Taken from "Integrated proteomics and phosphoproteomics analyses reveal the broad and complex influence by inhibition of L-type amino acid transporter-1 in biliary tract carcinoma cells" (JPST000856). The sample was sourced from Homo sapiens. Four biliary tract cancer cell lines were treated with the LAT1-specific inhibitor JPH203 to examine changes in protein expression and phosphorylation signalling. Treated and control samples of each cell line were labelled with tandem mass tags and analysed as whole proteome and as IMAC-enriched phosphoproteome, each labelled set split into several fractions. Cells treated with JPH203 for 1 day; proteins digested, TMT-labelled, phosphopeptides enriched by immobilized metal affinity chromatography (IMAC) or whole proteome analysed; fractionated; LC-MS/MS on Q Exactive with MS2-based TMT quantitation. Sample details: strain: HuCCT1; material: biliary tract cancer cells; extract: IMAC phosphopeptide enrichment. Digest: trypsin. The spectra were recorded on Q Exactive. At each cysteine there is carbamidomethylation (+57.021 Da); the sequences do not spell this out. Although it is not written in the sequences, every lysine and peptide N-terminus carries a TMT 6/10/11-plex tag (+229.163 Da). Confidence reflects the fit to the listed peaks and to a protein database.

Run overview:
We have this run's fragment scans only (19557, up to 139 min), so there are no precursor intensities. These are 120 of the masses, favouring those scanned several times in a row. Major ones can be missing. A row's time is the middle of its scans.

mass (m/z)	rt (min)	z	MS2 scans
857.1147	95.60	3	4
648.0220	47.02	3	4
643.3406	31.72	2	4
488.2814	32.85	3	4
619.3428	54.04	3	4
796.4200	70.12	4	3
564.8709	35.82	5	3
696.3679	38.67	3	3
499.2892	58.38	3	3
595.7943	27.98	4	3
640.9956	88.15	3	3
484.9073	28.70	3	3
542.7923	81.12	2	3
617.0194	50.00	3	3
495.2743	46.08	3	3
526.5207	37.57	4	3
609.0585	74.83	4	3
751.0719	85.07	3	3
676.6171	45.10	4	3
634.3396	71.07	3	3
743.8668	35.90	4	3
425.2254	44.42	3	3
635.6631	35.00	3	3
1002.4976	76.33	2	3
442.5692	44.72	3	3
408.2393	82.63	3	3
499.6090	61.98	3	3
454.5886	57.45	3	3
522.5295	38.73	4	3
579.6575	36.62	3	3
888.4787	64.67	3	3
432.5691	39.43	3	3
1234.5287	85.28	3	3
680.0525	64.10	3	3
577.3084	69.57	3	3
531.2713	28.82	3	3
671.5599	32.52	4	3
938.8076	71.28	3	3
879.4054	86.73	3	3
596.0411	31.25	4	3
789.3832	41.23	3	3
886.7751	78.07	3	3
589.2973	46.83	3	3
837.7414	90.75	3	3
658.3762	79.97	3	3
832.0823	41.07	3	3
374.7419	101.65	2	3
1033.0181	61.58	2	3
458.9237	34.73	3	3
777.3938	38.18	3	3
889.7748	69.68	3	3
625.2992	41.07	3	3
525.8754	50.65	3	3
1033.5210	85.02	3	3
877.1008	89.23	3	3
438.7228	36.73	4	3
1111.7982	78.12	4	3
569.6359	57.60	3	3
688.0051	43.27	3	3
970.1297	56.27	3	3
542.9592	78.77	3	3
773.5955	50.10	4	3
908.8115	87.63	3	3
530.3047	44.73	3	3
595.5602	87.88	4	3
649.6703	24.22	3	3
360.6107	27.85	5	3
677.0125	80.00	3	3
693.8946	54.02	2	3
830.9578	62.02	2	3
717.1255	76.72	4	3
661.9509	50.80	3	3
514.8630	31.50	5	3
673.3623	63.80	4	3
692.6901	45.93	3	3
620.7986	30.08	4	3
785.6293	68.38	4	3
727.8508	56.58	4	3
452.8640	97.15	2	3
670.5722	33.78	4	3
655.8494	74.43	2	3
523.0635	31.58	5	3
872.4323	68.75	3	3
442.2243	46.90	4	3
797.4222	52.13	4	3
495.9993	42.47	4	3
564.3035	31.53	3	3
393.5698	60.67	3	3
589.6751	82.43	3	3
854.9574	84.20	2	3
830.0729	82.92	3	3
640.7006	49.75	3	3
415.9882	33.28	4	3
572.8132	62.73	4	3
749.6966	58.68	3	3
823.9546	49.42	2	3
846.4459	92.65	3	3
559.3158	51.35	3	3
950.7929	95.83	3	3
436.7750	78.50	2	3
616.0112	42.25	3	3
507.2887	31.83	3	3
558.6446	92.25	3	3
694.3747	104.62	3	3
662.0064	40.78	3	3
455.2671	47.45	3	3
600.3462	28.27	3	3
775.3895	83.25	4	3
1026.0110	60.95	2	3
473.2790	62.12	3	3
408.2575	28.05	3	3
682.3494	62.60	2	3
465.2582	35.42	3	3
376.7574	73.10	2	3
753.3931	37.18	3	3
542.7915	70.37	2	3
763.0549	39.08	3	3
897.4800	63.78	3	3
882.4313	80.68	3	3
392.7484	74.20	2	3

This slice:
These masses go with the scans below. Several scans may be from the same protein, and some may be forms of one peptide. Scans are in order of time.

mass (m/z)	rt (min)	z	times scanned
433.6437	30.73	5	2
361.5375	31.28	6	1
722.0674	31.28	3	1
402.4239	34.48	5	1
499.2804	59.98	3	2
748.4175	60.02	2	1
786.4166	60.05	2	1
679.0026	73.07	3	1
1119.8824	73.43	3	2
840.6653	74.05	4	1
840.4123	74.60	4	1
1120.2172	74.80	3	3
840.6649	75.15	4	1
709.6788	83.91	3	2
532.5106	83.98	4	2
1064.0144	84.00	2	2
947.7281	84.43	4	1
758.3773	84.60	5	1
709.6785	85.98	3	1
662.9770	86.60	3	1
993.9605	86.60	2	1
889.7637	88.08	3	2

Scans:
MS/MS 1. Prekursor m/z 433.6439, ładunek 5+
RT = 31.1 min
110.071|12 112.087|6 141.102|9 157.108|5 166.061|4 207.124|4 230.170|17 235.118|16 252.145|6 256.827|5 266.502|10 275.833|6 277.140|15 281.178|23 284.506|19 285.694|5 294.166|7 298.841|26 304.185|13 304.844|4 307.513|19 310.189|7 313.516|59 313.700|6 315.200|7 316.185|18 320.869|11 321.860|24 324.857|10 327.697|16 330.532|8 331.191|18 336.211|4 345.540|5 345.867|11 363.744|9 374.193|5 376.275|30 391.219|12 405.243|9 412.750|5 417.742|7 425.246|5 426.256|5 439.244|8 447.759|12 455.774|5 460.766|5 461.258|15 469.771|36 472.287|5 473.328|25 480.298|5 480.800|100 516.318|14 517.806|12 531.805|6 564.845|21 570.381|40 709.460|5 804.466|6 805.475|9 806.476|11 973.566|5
Proposed peptides: {"RERPTS[Phospho]PAPHRPPK": 0.80, "RERPT[Phospho]SPAPHRPPK": 0.15}
Ion assignments (best match):
* 110.071 = Imm-H
* 112.087 = Imm-R-NH3
* 230.170 = tag ion
* 256.827 = b4+++
* 285.694 = y3++
* 320.869 = y6+++
* 327.697 = b3-NH3++
* 336.211 = b3++
* 363.744 = y4++
* 376.275 = y1+
* 391.219 = int(PHR)
* 426.256 = b5-H2O++
* 469.771 = b6-H3PO4++
* 472.287 = y6-NH3++
* 473.328 = y2+
* 480.800 = y6++
* 516.318 = y7++
* 564.845 = y8++
* 570.381 = y3+
* 709.460 = y4-NH3+

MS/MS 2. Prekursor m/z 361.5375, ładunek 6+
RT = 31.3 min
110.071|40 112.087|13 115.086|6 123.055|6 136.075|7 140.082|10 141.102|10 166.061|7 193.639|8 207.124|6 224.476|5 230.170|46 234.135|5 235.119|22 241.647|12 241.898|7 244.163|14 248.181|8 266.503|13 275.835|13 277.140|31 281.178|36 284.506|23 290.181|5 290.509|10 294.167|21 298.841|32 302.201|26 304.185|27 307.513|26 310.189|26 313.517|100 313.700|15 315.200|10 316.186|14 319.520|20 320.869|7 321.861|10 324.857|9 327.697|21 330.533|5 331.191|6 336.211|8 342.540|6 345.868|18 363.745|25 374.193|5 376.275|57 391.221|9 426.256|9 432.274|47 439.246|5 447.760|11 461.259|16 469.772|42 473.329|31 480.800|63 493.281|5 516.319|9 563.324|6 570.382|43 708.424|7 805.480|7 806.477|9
Proposed peptides: {"RERPTS[Phospho]PAPHRPPK": 0.60, "RERPT[Phospho]SPAPHRPPK": 0.35}
Ion assignments (best match):
* 110.071 = Imm-H
* 112.087 = Imm-R-NH3
* 193.639 = b1++
* 224.476 = b3+++
* 230.170 = tag ion
* 290.509 = b5+++
* 320.869 = y6+++
* 327.697 = b3-NH3++
* 336.211 = b3++
* 363.745 = y4++
* 376.275 = y1+
* 391.221 = int(PHR)
* 426.256 = b5-H2O++
* 432.274 = y5++
* 469.772 = b6-H3PO4++
* 473.329 = y2+
* 480.800 = y6++
* 516.319 = y7++
* 570.382 = y3+

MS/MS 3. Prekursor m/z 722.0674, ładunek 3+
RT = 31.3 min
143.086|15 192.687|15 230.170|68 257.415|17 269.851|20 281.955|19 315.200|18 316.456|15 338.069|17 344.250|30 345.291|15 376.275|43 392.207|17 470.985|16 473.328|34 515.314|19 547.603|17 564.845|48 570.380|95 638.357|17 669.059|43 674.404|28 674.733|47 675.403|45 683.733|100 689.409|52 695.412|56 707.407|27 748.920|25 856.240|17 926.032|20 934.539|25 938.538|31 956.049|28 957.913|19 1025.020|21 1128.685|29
Proposed peptides: {"RERPTS[Phospho]PAPHRPPK": 0.90}
Ion assignments:
* 230.170 = tag ion
* 376.275 = y1+
* 473.328 = y2+
* 515.314 = b2+
* 564.845 = y8++
* 570.380 = y3+
* 689.409 = parent-H3PO4+++
* 748.920 = b11-H3PO4++
* 938.538 = b6-H3PO4+
* 1128.685 = y8+

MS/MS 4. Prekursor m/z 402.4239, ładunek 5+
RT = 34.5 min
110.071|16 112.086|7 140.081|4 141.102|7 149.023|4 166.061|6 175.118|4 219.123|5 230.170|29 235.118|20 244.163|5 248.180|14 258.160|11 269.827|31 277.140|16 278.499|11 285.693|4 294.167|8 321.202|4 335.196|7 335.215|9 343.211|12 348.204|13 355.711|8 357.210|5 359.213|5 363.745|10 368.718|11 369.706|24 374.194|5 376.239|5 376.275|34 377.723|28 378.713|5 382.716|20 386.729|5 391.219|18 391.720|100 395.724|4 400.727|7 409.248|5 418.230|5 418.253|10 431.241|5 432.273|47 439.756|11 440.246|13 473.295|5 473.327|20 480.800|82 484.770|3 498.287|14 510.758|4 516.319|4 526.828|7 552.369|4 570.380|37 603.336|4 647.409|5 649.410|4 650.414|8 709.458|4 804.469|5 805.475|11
Compared with scan 3, this peptide measures about 156.10 Da lighter. Shared peaks include that scan's y1+, y2+ and y3+. Shifted by that mass: scan 3's b2+ to 359.213 (b1+ here).
Proposed peptides: {"ERPTS[Phospho]PAPHRPPK": 0.80, "ERPT[Phospho]SPAPHRPPK": 0.15}
Ion assignments (best match):
* 110.071 = Imm-H
* 112.086 = Imm-R-NH3
* 230.170 = tag ion
* 235.118 = int(PH)
* 258.160 = b2++
* 285.693 = y3++
* 294.167 = int(HR)
* 348.204 = b4-H2O++
* 357.210 = b4++
* 359.213 = b1+
* 363.745 = y4++
* 376.275 = y1+
* 391.219 = int(PHR)
* 391.720 = b5-H3PO4++
* 432.273 = y5++
* 440.246 = b6-H3PO4++
* 473.327 = y2+
* 480.800 = y6++
* 498.287 = b2-NH3+
* 516.319 = y7++
* 552.369 = y3-H2O+
* 570.380 = y3+
* 709.458 = y4-NH3+

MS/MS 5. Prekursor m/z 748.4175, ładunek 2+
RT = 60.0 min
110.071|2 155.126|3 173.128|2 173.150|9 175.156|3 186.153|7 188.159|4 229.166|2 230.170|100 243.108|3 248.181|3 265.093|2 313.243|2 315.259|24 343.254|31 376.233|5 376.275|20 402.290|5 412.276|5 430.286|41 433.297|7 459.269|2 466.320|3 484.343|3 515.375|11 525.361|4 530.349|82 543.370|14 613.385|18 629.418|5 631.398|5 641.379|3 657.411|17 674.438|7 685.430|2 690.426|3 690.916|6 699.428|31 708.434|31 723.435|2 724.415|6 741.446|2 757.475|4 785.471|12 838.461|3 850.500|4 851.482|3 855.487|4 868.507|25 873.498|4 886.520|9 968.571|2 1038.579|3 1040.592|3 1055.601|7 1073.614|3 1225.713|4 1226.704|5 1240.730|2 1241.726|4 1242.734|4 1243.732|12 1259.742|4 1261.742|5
Proposed peptides: {"ISINQT[Phospho]PGK": 0.99}
Ion assignments:
* 230.170 = tag ion
* 243.108 = int(NQ)
* 315.259 = a1+
* 343.254 = b1+
* 376.275 = y1+
* 402.290 = a2+
* 412.276 = b2-H2O+
* 430.286 = b2+
* 433.297 = y2+
* 515.375 = a3+
* 525.361 = b3-H2O+
* 530.349 = y3+
* 543.370 = b3+
* 613.385 = y4-H3PO4+
* 629.418 = a4+
* 657.411 = b4+
* 699.428 = parent-H3PO4++
* 741.446 = y5-H3PO4+
* 757.475 = a5+
* 785.471 = b5+
* 855.487 = y6-H3PO4+
* 868.507 = b6-H3PO4+
* 968.571 = y7-H3PO4+
* 1055.601 = y8-H3PO4+

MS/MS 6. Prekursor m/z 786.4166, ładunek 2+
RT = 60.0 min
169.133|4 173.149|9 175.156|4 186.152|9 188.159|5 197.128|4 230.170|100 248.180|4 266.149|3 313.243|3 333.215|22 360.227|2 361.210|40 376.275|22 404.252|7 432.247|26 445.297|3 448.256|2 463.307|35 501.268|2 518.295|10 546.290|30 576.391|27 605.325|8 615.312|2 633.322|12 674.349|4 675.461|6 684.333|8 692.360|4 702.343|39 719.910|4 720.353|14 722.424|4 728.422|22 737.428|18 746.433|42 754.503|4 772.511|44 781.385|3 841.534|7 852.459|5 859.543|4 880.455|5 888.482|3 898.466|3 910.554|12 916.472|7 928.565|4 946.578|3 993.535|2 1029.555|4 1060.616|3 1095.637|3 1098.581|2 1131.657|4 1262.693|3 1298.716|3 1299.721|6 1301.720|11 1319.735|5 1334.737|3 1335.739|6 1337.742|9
Proposed peptides: {"MANSS[Phospho]PVLSK": 0.98}
Ion assignments:
* 169.133 = int(PV-CO)
* 197.128 = int(PV)
* 230.170 = tag ion
* 333.215 = a1+
* 361.210 = b1+
* 376.275 = y1+
* 404.252 = a2+
* 432.247 = b2+
* 445.297 = y2-H2O+
* 463.307 = y2+
* 518.295 = a3+
* 546.290 = b3+
* 576.391 = y3+
* 605.325 = a4+
* 615.312 = b4-H2O+
* 633.322 = b4+
* 675.461 = y4+
* 702.343 = b5-H3PO4+
* 737.428 = parent-H3PO4++
* 754.503 = y5-H2O+
* 772.511 = y5+
* 841.534 = y6-H3PO4+
* 898.466 = b7-H3PO4+
* 928.565 = y7-H3PO4+
* 1098.581 = b9-H3PO4+

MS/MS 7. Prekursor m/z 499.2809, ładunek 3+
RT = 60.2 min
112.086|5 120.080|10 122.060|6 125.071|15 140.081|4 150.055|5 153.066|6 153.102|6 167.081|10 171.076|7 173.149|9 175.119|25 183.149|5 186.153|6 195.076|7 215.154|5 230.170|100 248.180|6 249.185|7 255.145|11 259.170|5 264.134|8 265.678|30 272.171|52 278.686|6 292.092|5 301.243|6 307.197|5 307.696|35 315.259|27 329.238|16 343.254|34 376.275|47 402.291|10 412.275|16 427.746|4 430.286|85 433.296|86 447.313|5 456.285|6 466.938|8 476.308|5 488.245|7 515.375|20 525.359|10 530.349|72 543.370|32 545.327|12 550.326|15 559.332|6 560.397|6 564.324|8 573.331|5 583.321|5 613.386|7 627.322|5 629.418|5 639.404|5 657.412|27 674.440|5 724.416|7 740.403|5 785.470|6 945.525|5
Same neutral mass as scan 5, at another charge and at about the same time. Shared peaks include scan 5's b1+, b2+, b3+, b4+, b5+, y1+, y2+ and y3+.
Proposed peptides: {"ISINQT[Phospho]PGK": 0.99}
Ion assignments:
* 230.170 = tag ion
* 265.678 = y3++
* 307.197 = y4-H3PO4++
* 315.259 = a1+
* 343.254 = b1+
* 376.275 = y1+
* 402.291 = a2+
* 412.275 = b2-H2O+
* 430.286 = b2+
* 433.296 = y2+
* 515.375 = a3+
* 525.359 = b3-H2O+
* 530.349 = y3+
* 543.370 = b3+
* 613.386 = y4-H3PO4+
* 629.418 = a4+
* 639.404 = b4-H2O+
* 657.412 = b4+
* 785.470 = b5+

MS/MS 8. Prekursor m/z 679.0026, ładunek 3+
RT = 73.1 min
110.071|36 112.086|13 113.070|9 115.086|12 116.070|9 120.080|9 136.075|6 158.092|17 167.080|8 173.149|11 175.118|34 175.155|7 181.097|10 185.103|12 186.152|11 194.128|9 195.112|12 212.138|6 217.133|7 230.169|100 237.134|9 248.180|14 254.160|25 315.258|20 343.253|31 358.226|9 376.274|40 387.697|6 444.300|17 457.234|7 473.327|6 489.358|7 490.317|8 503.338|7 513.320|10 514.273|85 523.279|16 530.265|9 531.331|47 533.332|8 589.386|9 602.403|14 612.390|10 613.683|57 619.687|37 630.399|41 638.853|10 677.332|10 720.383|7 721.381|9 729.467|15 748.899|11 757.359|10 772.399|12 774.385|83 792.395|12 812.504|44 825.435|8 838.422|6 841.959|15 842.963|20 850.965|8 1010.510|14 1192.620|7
Proposed peptides: {"LTSVVT[Phospho]PRPFGSQT[Phospho]R": 0.60, "LTSVVT[Phospho]PRPFGS[Phospho]QTR": 0.40}
Ion assignments (best match):
* 112.086 = Imm-R-NH3
* 120.080 = Imm-F
* 158.092 = y1-NH3+
* 175.118 = y1+
* 230.169 = tag ion
* 254.160 = int(PR)
* 315.258 = a1+
* 343.253 = b1+
* 387.697 = y7-H3PO4++
* 444.300 = b2+
* 503.338 = a3+
* 513.320 = b3-H2O+
* 514.273 = y9-H3PO4++
* 530.265 = y5-H3PO4+
* 531.331 = b3+
* 533.332 = b8-H3PO4++
* 602.403 = a4+
* 612.390 = b4-H2O+
* 630.399 = b4+
* 677.332 = y6-H3PO4+
* 729.467 = b5+
* 774.385 = y7-H3PO4+
* 812.504 = b6-H3PO4+

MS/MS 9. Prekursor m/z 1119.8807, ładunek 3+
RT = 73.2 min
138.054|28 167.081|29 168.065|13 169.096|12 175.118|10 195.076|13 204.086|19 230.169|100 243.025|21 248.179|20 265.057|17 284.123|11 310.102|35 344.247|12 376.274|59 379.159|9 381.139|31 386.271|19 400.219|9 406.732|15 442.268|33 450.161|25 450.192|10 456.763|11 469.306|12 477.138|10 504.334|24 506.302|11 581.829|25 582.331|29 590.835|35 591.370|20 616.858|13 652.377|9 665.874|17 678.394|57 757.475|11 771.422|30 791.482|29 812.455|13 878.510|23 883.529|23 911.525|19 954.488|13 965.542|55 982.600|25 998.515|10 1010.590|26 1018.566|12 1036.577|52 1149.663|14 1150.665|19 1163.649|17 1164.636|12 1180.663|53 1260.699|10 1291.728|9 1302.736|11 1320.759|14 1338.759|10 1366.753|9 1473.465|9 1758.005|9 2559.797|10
Proposed peptides: {"RTPNNVVST[Phospho]PAPS[Phospho]PDASQLASSLSSQK": 0.60, "RTPNNVVST[Phospho]PAPSPDAS[Phospho]QLASSLSSQK": 0.15, "RTPNNVVS[Phospho]TPAPS[Phospho]PDASQLASSLSSQK": 0.10}
Ion assignments (best match):
* 230.169 = tag ion
* 284.123 = int(PDA)
* 376.274 = y1+
* 386.271 = b1+
* 400.219 = int(NVVS)
* 406.732 = b5++
* 469.306 = b2-H2O+
* 477.138 = int(PS[Phospho]PD)
* 504.334 = y2+
* 590.835 = b9-H3PO4++
* 591.370 = y3+
* 678.394 = y4+
* 791.482 = y5+
* 812.455 = b5+
* 878.510 = y6+
* 883.529 = a6+
* 911.525 = b6+
* 965.542 = y7+
* 982.600 = a7+
* 1010.590 = b7+
* 1018.566 = y8-H2O+
* 1036.577 = y8+
* 1149.663 = y9+
* 1150.665 = y9+ M+1
* 1180.663 = b9-H3PO4+
* 1260.699 = y10-NH3+

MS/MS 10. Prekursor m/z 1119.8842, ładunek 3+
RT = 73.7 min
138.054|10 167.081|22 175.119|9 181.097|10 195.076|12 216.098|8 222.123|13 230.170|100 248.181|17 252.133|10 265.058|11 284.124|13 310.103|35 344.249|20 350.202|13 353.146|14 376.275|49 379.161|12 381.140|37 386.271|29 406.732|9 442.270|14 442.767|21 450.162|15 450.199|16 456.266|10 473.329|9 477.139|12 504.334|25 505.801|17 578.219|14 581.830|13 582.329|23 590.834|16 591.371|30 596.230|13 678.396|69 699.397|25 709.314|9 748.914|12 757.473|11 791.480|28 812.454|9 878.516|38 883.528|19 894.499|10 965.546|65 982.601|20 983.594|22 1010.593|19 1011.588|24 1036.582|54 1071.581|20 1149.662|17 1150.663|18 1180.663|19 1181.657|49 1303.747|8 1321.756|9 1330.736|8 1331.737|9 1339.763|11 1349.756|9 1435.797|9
Proposed peptides: {"RTPNNVVST[Phospho]PAPS[Phospho]PDASQLASSLSSQK": 0.85, "RTPNNVVS[Phospho]TPAPS[Phospho]PDASQLASSLSSQK": 0.10}
Ion assignments (best match):
* 230.170 = tag ion
* 284.124 = int(PDA)
* 376.275 = y1+
* 386.271 = b1+
* 406.732 = b5++
* 456.266 = b6++
* 477.139 = int(PS[Phospho]PD)
* 504.334 = y2+
* 505.801 = b7++
* 590.834 = b9-H3PO4++
* 591.371 = y3+
* 678.396 = y4+
* 791.480 = y5+
* 812.454 = b5+
* 878.516 = y6+
* 894.499 = b6-NH3+
* 965.546 = y7+
* 982.601 = a7+
* 1010.593 = b7+
* 1011.588 = b7+ M+1
* 1036.582 = y8+
* 1149.662 = y9+
* 1150.663 = y9+ M+1
* 1180.663 = b9-H3PO4+
* 1435.797 = y12+

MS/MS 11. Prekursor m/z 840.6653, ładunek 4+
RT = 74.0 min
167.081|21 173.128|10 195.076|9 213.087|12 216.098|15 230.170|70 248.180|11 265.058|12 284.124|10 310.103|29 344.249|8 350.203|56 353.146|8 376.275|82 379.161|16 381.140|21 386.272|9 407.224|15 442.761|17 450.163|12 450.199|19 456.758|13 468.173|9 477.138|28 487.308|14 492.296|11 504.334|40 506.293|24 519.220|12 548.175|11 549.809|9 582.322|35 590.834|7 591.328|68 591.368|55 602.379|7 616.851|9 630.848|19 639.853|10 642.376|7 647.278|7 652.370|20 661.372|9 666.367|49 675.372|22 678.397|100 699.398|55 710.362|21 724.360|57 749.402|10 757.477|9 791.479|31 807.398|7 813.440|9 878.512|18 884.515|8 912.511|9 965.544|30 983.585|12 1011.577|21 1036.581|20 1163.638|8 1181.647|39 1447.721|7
Proposed peptides: {"RTPN[Deamidated]NVVS[Phospho]TPAPSPDAS[Phospho]QLASSLSSQK via the M+1 peak": 0.90}
Ion assignments:
* 213.087 = int(PN[Deamidated])
* 216.098 = int(SQ)
* 230.170 = tag ion
* 284.124 = int(PDA)
* 350.203 = b4++
* 376.275 = y1+
* 386.272 = b1+
* 407.224 = b5++
* 456.758 = b6++
* 487.308 = y2-NH3+
* 504.334 = y2+
* 506.293 = b7++
* 591.328 = b9-H3PO4++
* 591.368 = y3+
* 630.848 = y10-NH3++
* 639.853 = b10-H3PO4++
* 661.372 = y4-NH3+
* 675.372 = b11-H3PO4++
* 678.397 = y4+
* 699.398 = b4+
* 724.360 = b11++
* 791.479 = y5+
* 807.398 = b13-H2O++
* 813.440 = b5+
* 878.512 = y6+
* 884.515 = a6+
* 912.511 = b6+
* 965.544 = y7+
* 983.585 = a7+
* 1011.577 = b7+
* 1036.581 = y8+
* 1181.647 = b9-H3PO4+
* 1447.721 = b11+

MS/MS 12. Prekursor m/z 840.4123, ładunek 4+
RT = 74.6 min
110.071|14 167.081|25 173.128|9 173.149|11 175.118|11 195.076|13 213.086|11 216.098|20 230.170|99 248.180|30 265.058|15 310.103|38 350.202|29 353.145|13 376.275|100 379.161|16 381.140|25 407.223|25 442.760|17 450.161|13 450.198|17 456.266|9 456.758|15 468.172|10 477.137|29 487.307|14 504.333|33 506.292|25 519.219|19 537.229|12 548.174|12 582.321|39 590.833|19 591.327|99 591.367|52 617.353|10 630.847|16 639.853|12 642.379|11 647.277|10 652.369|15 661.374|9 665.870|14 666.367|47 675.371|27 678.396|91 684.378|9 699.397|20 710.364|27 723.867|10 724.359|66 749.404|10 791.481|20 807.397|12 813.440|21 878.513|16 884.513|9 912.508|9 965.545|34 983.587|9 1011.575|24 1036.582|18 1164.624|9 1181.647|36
Relative to scan 10, this peptide measures about 0.99 Da heavier. The peaks in common include that scan's y1+, y2+, y3+, y4+, y5+, y6+, y7+ and y8+. Moved by the same mass, divided by the ion's charge: that scan's b5+ to 813.440, b5++ to 407.223, b6++ to 456.758, b7+ to 1011.575, b7++ to 506.292.
Proposed peptides: {"RTPN[Deamidated]NVVS[Phospho]TPAPS[Phospho]PDASQLASSLSSQK": 0.90}
Ion assignments:
* 213.086 = int(PN[Deamidated])
* 216.098 = int(SQ)
* 230.170 = tag ion
* 265.058 = int(PS[Phospho])
* 350.202 = b4++
* 376.275 = y1+
* 407.223 = b5++
* 456.758 = b6++
* 477.137 = int(PS[Phospho]PD)
* 487.307 = y2-NH3+
* 504.333 = y2+
* 506.292 = b7++
* 548.174 = int(PS[Phospho]PDA)
* 591.327 = b9-H3PO4++
* 591.367 = y3+
* 630.847 = y10-NH3++
* 639.853 = b10-H3PO4++
* 661.374 = y4-NH3+
* 675.371 = b11-H3PO4++
* 678.396 = y4+
* 699.397 = b4+
* 724.359 = b11++
* 791.481 = y5+
* 807.397 = b13-H3PO4++
* 813.440 = b5+
* 878.513 = y6+
* 884.513 = a6+
* 912.508 = b6+
* 965.545 = y7+
* 983.587 = a7+
* 1011.575 = b7+
* 1036.582 = y8+
* 1181.647 = b9-H3PO4+

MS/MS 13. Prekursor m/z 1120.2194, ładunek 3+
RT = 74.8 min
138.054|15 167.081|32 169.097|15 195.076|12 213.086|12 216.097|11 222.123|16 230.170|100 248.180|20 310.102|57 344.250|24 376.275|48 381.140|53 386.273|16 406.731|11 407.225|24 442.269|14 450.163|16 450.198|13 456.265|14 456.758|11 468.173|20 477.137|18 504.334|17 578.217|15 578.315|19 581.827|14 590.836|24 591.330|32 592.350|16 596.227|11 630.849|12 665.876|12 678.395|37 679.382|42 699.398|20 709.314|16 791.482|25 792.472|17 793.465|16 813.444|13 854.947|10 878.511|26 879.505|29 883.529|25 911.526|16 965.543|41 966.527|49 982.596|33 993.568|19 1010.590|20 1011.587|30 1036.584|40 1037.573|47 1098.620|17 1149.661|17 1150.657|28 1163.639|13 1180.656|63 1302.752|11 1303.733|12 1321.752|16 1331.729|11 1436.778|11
Proposed peptides: {"RTPNNVVST[Phospho]PAPS[Phospho]PDASQLASSLSSQK via the M+1 peak": 0.60, "RTPNNVVST[Phospho]PAPSPDAS[Phospho]QLASSLSSQK via the M+1 peak": 0.20, "RTPNNVVS[Phospho]TPAPS[Phospho]PDASQLASSLSSQK via the M+1 peak": 0.10}
Ion assignments (best match):
* 230.170 = tag ion
* 376.275 = y1+
* 386.273 = b1+
* 406.731 = b5++
* 456.265 = b6++
* 477.137 = int(PS[Phospho]PD)
* 504.334 = y2+
* 590.836 = b9-H3PO4++
* 630.849 = y10-NH3++
* 678.395 = y4+
* 791.482 = y5+
* 878.511 = y6+
* 883.529 = a6+
* 911.526 = b6+
* 965.543 = y7+
* 982.596 = a7+
* 993.568 = b7-NH3+
* 1010.590 = b7+
* 1011.587 = b7+ M+1
* 1036.584 = y8+
* 1149.661 = y9+
* 1150.657 = y9+ M+1
* 1180.656 = b9-H3PO4+

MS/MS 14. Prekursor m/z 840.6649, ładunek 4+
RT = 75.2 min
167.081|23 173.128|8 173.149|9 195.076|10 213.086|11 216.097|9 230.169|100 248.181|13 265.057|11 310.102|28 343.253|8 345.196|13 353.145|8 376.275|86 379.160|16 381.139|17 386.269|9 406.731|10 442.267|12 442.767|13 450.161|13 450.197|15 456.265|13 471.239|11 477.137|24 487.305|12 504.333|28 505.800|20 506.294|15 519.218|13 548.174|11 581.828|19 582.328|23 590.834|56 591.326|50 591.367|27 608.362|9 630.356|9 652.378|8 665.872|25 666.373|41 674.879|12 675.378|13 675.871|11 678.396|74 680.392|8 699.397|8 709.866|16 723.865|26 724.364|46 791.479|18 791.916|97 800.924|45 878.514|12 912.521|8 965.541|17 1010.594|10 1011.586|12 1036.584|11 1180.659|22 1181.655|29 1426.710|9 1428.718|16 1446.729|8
Proposed peptides: {"RTPNNVVST[Phospho]PAPS[Phospho]PDASQLASSLSSQK via the M+2 peak": 0.60, "RTPNNVVST[Phospho]PAPSPDAS[Phospho]QLASSLSSQK via the M+2 peak": 0.20, "RTPNNVVS[Phospho]TPAPS[Phospho]PDASQLASSLSSQK via the M+2 peak": 0.15}
Ion assignments (best match):
* 230.169 = tag ion
* 376.275 = y1+
* 386.269 = b1+
* 406.731 = b5++
* 456.265 = b6++
* 477.137 = int(PS[Phospho]PD)
* 487.305 = y2-NH3+
* 504.333 = y2+
* 505.800 = b7++
* 548.174 = int(PS[Phospho]PDA)
* 590.834 = b9-H3PO4++
* 591.367 = y3+
* 630.356 = y10-H2O++
* 674.879 = b11-H3PO4++
* 675.378 = b11-H3PO4++ M+1
* 678.396 = y4+
* 723.865 = b11++
* 724.364 = b11++ M+1
* 791.479 = y5+
* 878.514 = y6+
* 965.541 = y7+
* 1010.594 = b7+
* 1036.584 = y8+
* 1180.659 = b9-H3PO4+
* 1181.655 = b9-H3PO4+ M+1
* 1428.718 = b11-H2O+
* 1446.729 = b11+

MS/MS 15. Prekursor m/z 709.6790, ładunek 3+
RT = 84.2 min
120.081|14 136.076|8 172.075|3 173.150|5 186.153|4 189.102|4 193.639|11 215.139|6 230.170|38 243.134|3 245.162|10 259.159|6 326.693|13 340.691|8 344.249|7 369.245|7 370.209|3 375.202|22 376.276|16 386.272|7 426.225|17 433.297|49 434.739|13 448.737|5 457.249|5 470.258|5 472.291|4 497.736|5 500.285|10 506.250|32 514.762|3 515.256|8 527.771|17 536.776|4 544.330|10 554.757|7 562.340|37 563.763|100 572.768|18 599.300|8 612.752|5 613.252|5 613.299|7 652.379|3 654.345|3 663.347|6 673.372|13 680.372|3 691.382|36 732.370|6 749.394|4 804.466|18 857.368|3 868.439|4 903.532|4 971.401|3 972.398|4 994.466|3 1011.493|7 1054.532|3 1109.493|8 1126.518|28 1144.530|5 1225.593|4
Proposed peptides: {"RMYS[Phospho]FDDVLEEGK": 0.99}
Ion assignments:
* 120.081 = Imm-F
* 136.076 = Imm-Y
* 193.639 = b1++
* 215.139 = int(LE-CO)
* 230.170 = tag ion
* 243.134 = int(LE)
* 259.159 = b2++
* 340.691 = b3++
* 375.202 = b4-H3PO4++
* 376.276 = y1+
* 386.272 = b1+
* 433.297 = y2+
* 448.737 = b5-H3PO4++
* 500.285 = b2-NH3+
* 506.250 = b6-H3PO4++
* 544.330 = y3-H2O+
* 562.340 = y3+
* 563.763 = b7-H3PO4++
* 612.752 = b7++
* 613.252 = b7++ M+1
* 613.299 = b8-H3PO4++
* 652.379 = a3+
* 663.347 = b3-NH3+
* 673.372 = y4-H2O+
* 680.372 = b3+
* 691.382 = y4+
* 749.394 = b4-H3PO4+
* 804.466 = y5+
* 903.532 = y6+
* 1011.493 = b6-H3PO4+
* 1126.518 = b7-H3PO4+
* 1225.593 = b8-H3PO4+

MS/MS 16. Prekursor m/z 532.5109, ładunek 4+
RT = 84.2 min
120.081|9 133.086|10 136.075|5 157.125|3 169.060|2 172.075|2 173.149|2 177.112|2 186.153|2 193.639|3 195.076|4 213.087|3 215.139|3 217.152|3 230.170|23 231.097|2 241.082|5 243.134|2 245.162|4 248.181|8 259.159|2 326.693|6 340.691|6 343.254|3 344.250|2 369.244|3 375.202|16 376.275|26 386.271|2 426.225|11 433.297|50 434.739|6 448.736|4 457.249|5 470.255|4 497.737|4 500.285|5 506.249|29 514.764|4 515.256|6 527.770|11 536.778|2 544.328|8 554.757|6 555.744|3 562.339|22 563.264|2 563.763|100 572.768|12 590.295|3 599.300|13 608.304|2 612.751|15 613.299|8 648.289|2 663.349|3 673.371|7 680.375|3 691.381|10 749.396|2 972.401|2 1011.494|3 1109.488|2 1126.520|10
Same neutral mass as scan 15, at another charge and at about the same time. Shared peaks include scan 15's b2++, b3+, b3++, b7++, y1+, y2+, y3+ and y4+.
Proposed peptides: {"RMYS[Phospho]FDDVLEEGK": 0.99}
Ion assignments:
* 120.081 = Imm-F
* 136.075 = Imm-Y
* 193.639 = b1++
* 215.139 = int(LE-CO)
* 217.152 = y2++
* 230.170 = tag ion
* 243.134 = int(LE)
* 259.159 = b2++
* 340.691 = b3++
* 375.202 = b4-H3PO4++
* 376.275 = y1+
* 386.271 = b1+
* 433.297 = y2+
* 448.736 = b5-H3PO4++
* 500.285 = b2-NH3+
* 506.249 = b6-H3PO4++
* 544.328 = y3-H2O+
* 562.339 = y3+
* 563.763 = b7-H3PO4++
* 612.751 = b7++
* 613.299 = b8-H3PO4++
* 663.349 = b3-NH3+
* 673.371 = y4-H2O+
* 680.375 = b3+
* 691.381 = y4+
* 749.396 = b4-H3PO4+
* 1011.494 = b6-H3PO4+
* 1126.520 = b7-H3PO4+

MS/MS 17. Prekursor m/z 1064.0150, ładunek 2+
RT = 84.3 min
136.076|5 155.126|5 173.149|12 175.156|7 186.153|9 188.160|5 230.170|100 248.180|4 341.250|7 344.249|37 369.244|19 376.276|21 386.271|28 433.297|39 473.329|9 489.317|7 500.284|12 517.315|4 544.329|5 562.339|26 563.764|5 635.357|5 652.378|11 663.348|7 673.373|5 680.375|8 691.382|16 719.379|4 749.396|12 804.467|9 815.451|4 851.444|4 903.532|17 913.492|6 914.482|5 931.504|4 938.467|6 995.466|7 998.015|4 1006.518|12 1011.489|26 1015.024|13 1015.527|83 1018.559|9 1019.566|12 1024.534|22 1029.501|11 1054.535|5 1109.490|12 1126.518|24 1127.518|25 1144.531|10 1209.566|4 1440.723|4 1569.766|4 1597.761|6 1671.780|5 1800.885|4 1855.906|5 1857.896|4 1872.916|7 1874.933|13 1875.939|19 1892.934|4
Same neutral mass as scan 15, in a different charge state and at about the same time. The peaks in common include that scan's b1+, b3+, y1+, y2+, y3+, y4+, y5+ and y6+.
Proposed peptides: {"RMYS[Phospho]FDDVLEEGK": 0.99}
Ion assignments:
* 136.076 = Imm-Y
* 230.170 = tag ion
* 376.276 = y1+
* 386.271 = b1+
* 433.297 = y2+
* 489.317 = a2+
* 500.284 = b2-NH3+
* 517.315 = b2+
* 544.329 = y3-H2O+
* 562.339 = y3+
* 563.764 = b7-H3PO4++
* 652.378 = a3+
* 663.348 = b3-NH3+
* 673.373 = y4-H2O+
* 680.375 = b3+
* 691.382 = y4+
* 749.396 = b4-H3PO4+
* 804.467 = y5+
* 903.532 = y6+
* 1011.489 = b6-H3PO4+
* 1015.024 = parent-H3PO4++
* 1018.559 = y7+
* 1019.566 = y7+ M+1
* 1126.518 = b7-H3PO4+
* 1127.518 = b7-H3PO4+ M+1

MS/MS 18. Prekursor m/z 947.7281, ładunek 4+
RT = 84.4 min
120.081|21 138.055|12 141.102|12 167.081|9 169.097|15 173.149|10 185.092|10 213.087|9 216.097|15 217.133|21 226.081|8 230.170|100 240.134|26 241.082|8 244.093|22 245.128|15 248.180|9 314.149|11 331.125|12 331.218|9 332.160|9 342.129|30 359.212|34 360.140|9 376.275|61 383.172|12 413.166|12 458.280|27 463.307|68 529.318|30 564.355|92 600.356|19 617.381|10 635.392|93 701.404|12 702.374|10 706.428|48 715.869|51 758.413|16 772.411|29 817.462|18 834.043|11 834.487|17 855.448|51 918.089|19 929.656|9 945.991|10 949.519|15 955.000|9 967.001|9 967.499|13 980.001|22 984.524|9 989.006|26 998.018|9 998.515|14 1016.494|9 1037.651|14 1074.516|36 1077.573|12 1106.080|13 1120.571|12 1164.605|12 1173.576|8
Proposed peptides: {"EVAATEEDVTRLPS[Phospho]PTSPFSSLSQDQAATSK": 0.80, "EVAATEEDVTRLPSPTS[Phospho]PFSSLSQDQAATSK": 0.05}
Ion assignments (best match):
* 120.081 = Imm-F
* 167.081 = int(SP-H2O)
* 185.092 = int(SP)
* 216.097 = int(SQ)
* 217.133 = int(PF-CO)
* 230.170 = tag ion
* 244.093 = int(QD)
* 245.128 = int(PF)
* 314.149 = int(SPF-H2O)
* 331.125 = int(SQD)
* 331.218 = a1+
* 332.160 = int(SPF)
* 342.129 = int(TEE-H2O)
* 359.212 = b1+
* 360.140 = int(TEE)
* 376.275 = y1+
* 458.280 = b2+
* 463.307 = y2+
* 529.318 = b3+
* 564.355 = y3+
* 600.356 = b4+
* 617.381 = y4-H2O+
* 635.392 = y4+
* 701.404 = b5+
* 706.428 = y5+
* 715.869 = b11++
* 772.411 = b12++
* 817.462 = y6-NH3+
* 834.487 = y6+
* 855.448 = b14-H3PO4++
* 949.519 = y7+
* 998.018 = b17-H3PO4++
* 998.515 = b17-H3PO4++ M+1
* 1074.516 = b8+
* 1077.573 = y8+
* 1164.605 = y9+
* 1173.576 = b9+

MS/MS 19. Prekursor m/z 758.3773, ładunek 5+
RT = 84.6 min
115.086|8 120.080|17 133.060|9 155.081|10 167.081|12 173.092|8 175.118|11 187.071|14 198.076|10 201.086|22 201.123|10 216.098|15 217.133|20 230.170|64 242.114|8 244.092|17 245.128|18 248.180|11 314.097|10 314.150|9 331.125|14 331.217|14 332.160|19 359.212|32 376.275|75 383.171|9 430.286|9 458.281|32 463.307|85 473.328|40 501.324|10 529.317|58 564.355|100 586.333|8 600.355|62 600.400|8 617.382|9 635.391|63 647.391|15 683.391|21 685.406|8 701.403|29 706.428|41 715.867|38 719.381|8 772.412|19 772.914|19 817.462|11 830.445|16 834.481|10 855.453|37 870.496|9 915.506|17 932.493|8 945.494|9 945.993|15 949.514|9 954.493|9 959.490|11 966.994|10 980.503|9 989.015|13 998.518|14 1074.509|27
Proposed peptides: {"EVAATEEDVTRLPS[Phospho]PTSPFSSLSQDQAATSK": 0.85, "EVAATEEDVTRLPSPTS[Phospho]PFSSLSQDQAATSK": 0.05}
Ion assignments (best match):
* 120.080 = Imm-F
* 155.081 = int(AT-H2O)
* 173.092 = int(AT)
* 201.123 = int(VT)
* 216.098 = int(SQ)
* 217.133 = int(PF-CO)
* 230.170 = tag ion
* 244.092 = int(QD)
* 245.128 = int(PF)
* 314.150 = int(SPF-H2O)
* 331.125 = int(SQD)
* 331.217 = a1+
* 332.160 = int(SPF)
* 359.212 = b1+
* 376.275 = y1+
* 430.286 = a2+
* 458.281 = b2+
* 463.307 = y2+
* 501.324 = a3+
* 529.317 = b3+
* 564.355 = y3+
* 600.355 = b4+
* 617.382 = y4-H2O+
* 635.391 = y4+
* 683.391 = b5-H2O+
* 701.403 = b5+
* 706.428 = y5+
* 715.867 = b11++
* 772.412 = b12++
* 772.914 = b12++ M+1
* 817.462 = y6-NH3+
* 830.445 = b6+
* 834.481 = y6+
* 855.453 = b14-H3PO4++
* 932.493 = y7-NH3+
* 949.514 = y7+
* 954.493 = b16-H3PO4++
* 959.490 = b7+
* 1074.509 = b8+

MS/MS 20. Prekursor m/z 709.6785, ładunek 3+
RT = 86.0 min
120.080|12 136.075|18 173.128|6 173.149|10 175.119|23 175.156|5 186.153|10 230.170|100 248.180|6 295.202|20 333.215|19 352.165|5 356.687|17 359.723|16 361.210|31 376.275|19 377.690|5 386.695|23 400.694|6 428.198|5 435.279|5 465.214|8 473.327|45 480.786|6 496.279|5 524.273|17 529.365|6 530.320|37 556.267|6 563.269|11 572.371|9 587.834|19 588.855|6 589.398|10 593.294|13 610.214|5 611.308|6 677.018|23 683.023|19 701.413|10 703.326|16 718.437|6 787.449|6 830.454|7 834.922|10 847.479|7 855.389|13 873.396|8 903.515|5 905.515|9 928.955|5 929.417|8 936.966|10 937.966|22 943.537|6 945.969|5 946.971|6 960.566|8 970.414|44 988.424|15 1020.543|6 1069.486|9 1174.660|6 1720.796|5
Proposed peptides: {"MYS[Phospho]FDDVLEEGKR": 0.99}
Ion assignments:
* 120.080 = Imm-F
* 136.075 = Imm-Y
* 175.119 = y1+
* 230.170 = tag ion
* 295.202 = y3++
* 333.215 = a1+
* 359.723 = y4++
* 361.210 = b1+
* 480.786 = y6++
* 496.279 = a2+
* 524.273 = b2+
* 530.320 = y7++
* 572.371 = y3-NH3+
* 587.834 = y8++
* 589.398 = y3+
* 593.294 = b3-H3PO4+
* 677.018 = parent-H3PO4+++
* 701.413 = y4-NH3+
* 718.437 = y4+
* 830.454 = y5-NH3+
* 834.922 = y12-H3PO4++
* 847.479 = y5+
* 855.389 = b5-H3PO4+
* 943.537 = y6-NH3+
* 960.566 = y6+
* 970.414 = b6-H3PO4+
* 1069.486 = b7-H3PO4+
* 1174.660 = y8+

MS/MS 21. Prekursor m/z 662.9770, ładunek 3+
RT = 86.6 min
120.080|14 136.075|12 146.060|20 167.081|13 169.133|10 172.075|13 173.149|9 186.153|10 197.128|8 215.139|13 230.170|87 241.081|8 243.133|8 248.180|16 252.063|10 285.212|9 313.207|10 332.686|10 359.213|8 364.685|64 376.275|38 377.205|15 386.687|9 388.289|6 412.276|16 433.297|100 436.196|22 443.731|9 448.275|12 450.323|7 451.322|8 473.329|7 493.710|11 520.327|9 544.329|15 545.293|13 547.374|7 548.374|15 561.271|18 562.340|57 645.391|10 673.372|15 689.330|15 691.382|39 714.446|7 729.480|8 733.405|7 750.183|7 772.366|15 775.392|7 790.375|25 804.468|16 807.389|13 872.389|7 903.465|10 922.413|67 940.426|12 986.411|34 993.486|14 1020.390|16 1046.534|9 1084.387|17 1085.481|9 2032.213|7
Compared with scan 16, the neutral mass is about 140.11 Da lighter. The peaks in common include that scan's y1+, y2+, y3+ and y4+.
Proposed peptides: {"M[Oxidation]YS[Phospho]FDDVLEEGK": 0.99}
Ion assignments:
* 120.080 = Imm-F
* 136.075 = Imm-Y
* 230.170 = tag ion
* 376.275 = y1+
* 377.205 = b1+
* 433.297 = y2+
* 544.329 = y3-H2O+
* 562.340 = y3+
* 673.372 = y4-H2O+
* 691.382 = y4+
* 804.468 = y5+
* 986.411 = b6-H3PO4+
* 1020.390 = b6-CH4SO+
* 1084.387 = b6+
* 1085.481 = b7-H3PO4+

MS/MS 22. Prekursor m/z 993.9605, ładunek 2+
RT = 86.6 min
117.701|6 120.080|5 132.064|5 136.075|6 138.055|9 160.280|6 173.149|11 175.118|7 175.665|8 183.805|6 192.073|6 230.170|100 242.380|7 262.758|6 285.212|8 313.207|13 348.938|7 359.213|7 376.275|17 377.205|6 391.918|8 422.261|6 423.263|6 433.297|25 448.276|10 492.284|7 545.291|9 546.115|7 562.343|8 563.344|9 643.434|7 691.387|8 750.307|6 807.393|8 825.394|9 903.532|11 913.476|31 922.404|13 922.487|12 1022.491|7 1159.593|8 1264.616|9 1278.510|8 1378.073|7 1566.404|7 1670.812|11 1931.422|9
Same neutral mass as scan 21, in a different charge state and at about the same time. A modification may sit on another residue here, which would move the fragments between the two sites. Recurring here: that scan's b1+, y1+, y2+, y3+ and y4+.
Proposed peptides: {"M[Oxidation]Y[Phospho]SFDDVLEEGK": 0.65, "M[Oxidation]YS[Phospho]FDDVLEEGK": 0.30}
Ion assignments (best match):
* 120.080 = Imm-F
* 136.075 = Imm-Y
* 230.170 = tag ion
* 376.275 = y1+
* 377.205 = b1+
* 433.297 = y2+
* 562.343 = y3+
* 691.387 = y4+
* 903.532 = y6+

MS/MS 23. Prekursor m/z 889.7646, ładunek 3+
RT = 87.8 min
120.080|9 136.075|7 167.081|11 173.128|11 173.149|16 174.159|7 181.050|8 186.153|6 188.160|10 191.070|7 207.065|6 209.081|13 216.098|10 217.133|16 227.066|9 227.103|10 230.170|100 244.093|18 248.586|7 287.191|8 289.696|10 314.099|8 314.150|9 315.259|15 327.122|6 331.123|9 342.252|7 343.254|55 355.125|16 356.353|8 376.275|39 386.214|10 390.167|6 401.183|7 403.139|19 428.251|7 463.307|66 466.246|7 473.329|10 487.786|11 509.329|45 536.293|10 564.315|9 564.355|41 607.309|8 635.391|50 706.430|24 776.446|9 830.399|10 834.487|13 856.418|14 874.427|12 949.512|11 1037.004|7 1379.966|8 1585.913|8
Compared with scan 19, the neutral mass is about 1120.58 Da lighter. The peaks in common include that scan's y1+, y2+, y3+, y4+, y5+, y6+ and y7+.
Proposed peptides: {"LPS[Phospho]PTS[Phospho]PFSSLSQDQAATSK": 0.75, "LPS[Phospho]PT[Phospho]SPFSSLSQDQAATSK": 0.15}
Ion assignments (best match):
* 120.080 = Imm-F
* 216.098 = int(SQ)
* 230.170 = tag ion
* 244.093 = int(QD)
* 315.259 = a1+
* 331.123 = int(SQD)
* 343.254 = b1+
* 376.275 = y1+
* 463.307 = y2+
* 509.329 = b3-H3PO4+
* 564.355 = y3+
* 607.309 = b3+
* 635.391 = y4+
* 706.430 = y5+
* 834.487 = y6+
* 874.427 = b6-H3PO4+
* 949.512 = y7+

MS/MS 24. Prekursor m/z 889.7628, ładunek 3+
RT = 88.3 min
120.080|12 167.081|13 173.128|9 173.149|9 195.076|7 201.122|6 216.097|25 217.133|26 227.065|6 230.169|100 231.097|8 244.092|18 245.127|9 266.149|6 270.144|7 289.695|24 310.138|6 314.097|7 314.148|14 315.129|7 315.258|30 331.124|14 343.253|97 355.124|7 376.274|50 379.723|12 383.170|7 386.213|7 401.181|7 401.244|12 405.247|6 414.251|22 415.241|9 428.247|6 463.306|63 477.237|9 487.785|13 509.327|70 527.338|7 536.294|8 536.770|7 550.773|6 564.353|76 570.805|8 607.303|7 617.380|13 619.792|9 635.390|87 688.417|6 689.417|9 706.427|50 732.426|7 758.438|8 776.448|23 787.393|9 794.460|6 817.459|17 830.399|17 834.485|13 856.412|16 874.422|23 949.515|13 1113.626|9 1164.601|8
Proposed peptides: {"LPS[Phospho]PTS[Phospho]PFSSLSQDQAATSK": 0.40, "LPS[Phospho]PTSPFS[Phospho]SLSQDQAATSK": 0.20, "LPS[Phospho]PTSPFSS[Phospho]LSQDQAATSK": 0.20, "LPS[Phospho]PT[Phospho]SPFSSLSQDQAATSK": 0.15}
Ion assignments (best match):
* 120.080 = Imm-F
* 173.128 = int(SL-CO)
* 201.122 = int(SL)
* 216.097 = int(SQ)
* 217.133 = int(PF-CO)
* 230.169 = tag ion
* 244.092 = int(QD)
* 245.127 = int(PF)
* 315.129 = int(DQA)
* 315.258 = a1+
* 331.124 = int(SQD)
* 343.253 = b1+
* 376.274 = y1+
* 463.306 = y2+
* 509.327 = b3-H3PO4+
* 564.353 = y3+
* 607.303 = b3+
* 617.380 = y4-H2O+
* 635.390 = y4+
* 688.417 = y5-H2O+
* 706.427 = y5+
* 787.393 = b5-H2O+
* 817.459 = y6-NH3+
* 834.485 = y6+
* 874.422 = b6-H3PO4+
* 949.515 = y7+
* 1164.601 = y9+

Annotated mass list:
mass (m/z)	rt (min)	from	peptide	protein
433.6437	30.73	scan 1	RERPTS[Phospho]PAPHRPPK (site uncertain)	SIRT6
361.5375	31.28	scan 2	RERPTS[Phospho]PAPHRPPK (site uncertain)	SIRT6
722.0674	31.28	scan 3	RERPTS[Phospho]PAPHRPPK	SIRT6
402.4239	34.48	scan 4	ERPTS[Phospho]PAPHRPPK (site uncertain)	SIRT6
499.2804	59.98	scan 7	ISINQT[Phospho]PGK	LMO7
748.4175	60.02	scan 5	ISINQT[Phospho]PGK	LMO7
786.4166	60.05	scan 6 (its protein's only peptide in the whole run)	MANSS[Phospho]PVLSK	CWC25 (rests on one peptide)
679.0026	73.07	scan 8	LTSVVT[Phospho]PRPFGSQT[Phospho]R (site uncertain)	LMO7
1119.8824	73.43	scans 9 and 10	RTPNNVVST[Phospho]PAPS[Phospho]PDASQLASSLSSQK (site uncertain)	LMO7
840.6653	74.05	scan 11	RTPN[Deamidated]NVVS[Phospho]TPAPSPDAS[Phospho]QLASSLSSQK via the M+1 peak	LMO7
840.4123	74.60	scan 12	RTPN[Deamidated]NVVS[Phospho]TPAPS[Phospho]PDASQLASSLSSQK	LMO7
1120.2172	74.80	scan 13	RTPNNVVST[Phospho]PAPS[Phospho]PDASQLASSLSSQK via the M+1 peak (site uncertain)	LMO7
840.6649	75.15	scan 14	RTPNNVVST[Phospho]PAPS[Phospho]PDASQLASSLSSQK via the M+2 peak (site uncertain)	LMO7
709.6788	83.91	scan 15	RMYS[Phospho]FDDVLEEGK	LMO7
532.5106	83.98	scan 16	RMYS[Phospho]FDDVLEEGK	LMO7
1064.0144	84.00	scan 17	RMYS[Phospho]FDDVLEEGK	LMO7
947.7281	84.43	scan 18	EVAATEEDVTRLPS[Phospho]PTSPFSSLSQDQAATSK (site uncertain)	LMO7
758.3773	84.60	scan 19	EVAATEEDVTRLPS[Phospho]PTSPFSSLSQDQAATSK (site uncertain)	LMO7
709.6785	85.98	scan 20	MYS[Phospho]FDDVLEEGKR	LMO7
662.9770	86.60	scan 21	M[Oxidation]YS[Phospho]FDDVLEEGK	LMO7
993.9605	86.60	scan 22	M[Oxidation]Y[Phospho]SFDDVLEEGK (site uncertain)	LMO7
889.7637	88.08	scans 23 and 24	LPS[Phospho]PTS[Phospho]PFSSLSQDQAATSK (site uncertain)	LMO7

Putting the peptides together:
- Scans 1, 2, 3 and 4: 2 peptides of NAD-dependent protein deacylase sirtuin-6 (SIRT6, Q8N6T7). These scans cover residues 333-346 of its 355 residues.
- Scans 5, 7, 8, 9, 10, 11, 12, 13, 14, 15, 16, 17, 18, 19, 20, 21, 22, 23 and 24: 8 peptides of LIM domain only protein 7 (LMO7, Q8WWI1). These scans cover residues 802-815, 908-922, 948-1005 and 1043-1051 of its 1683 residues.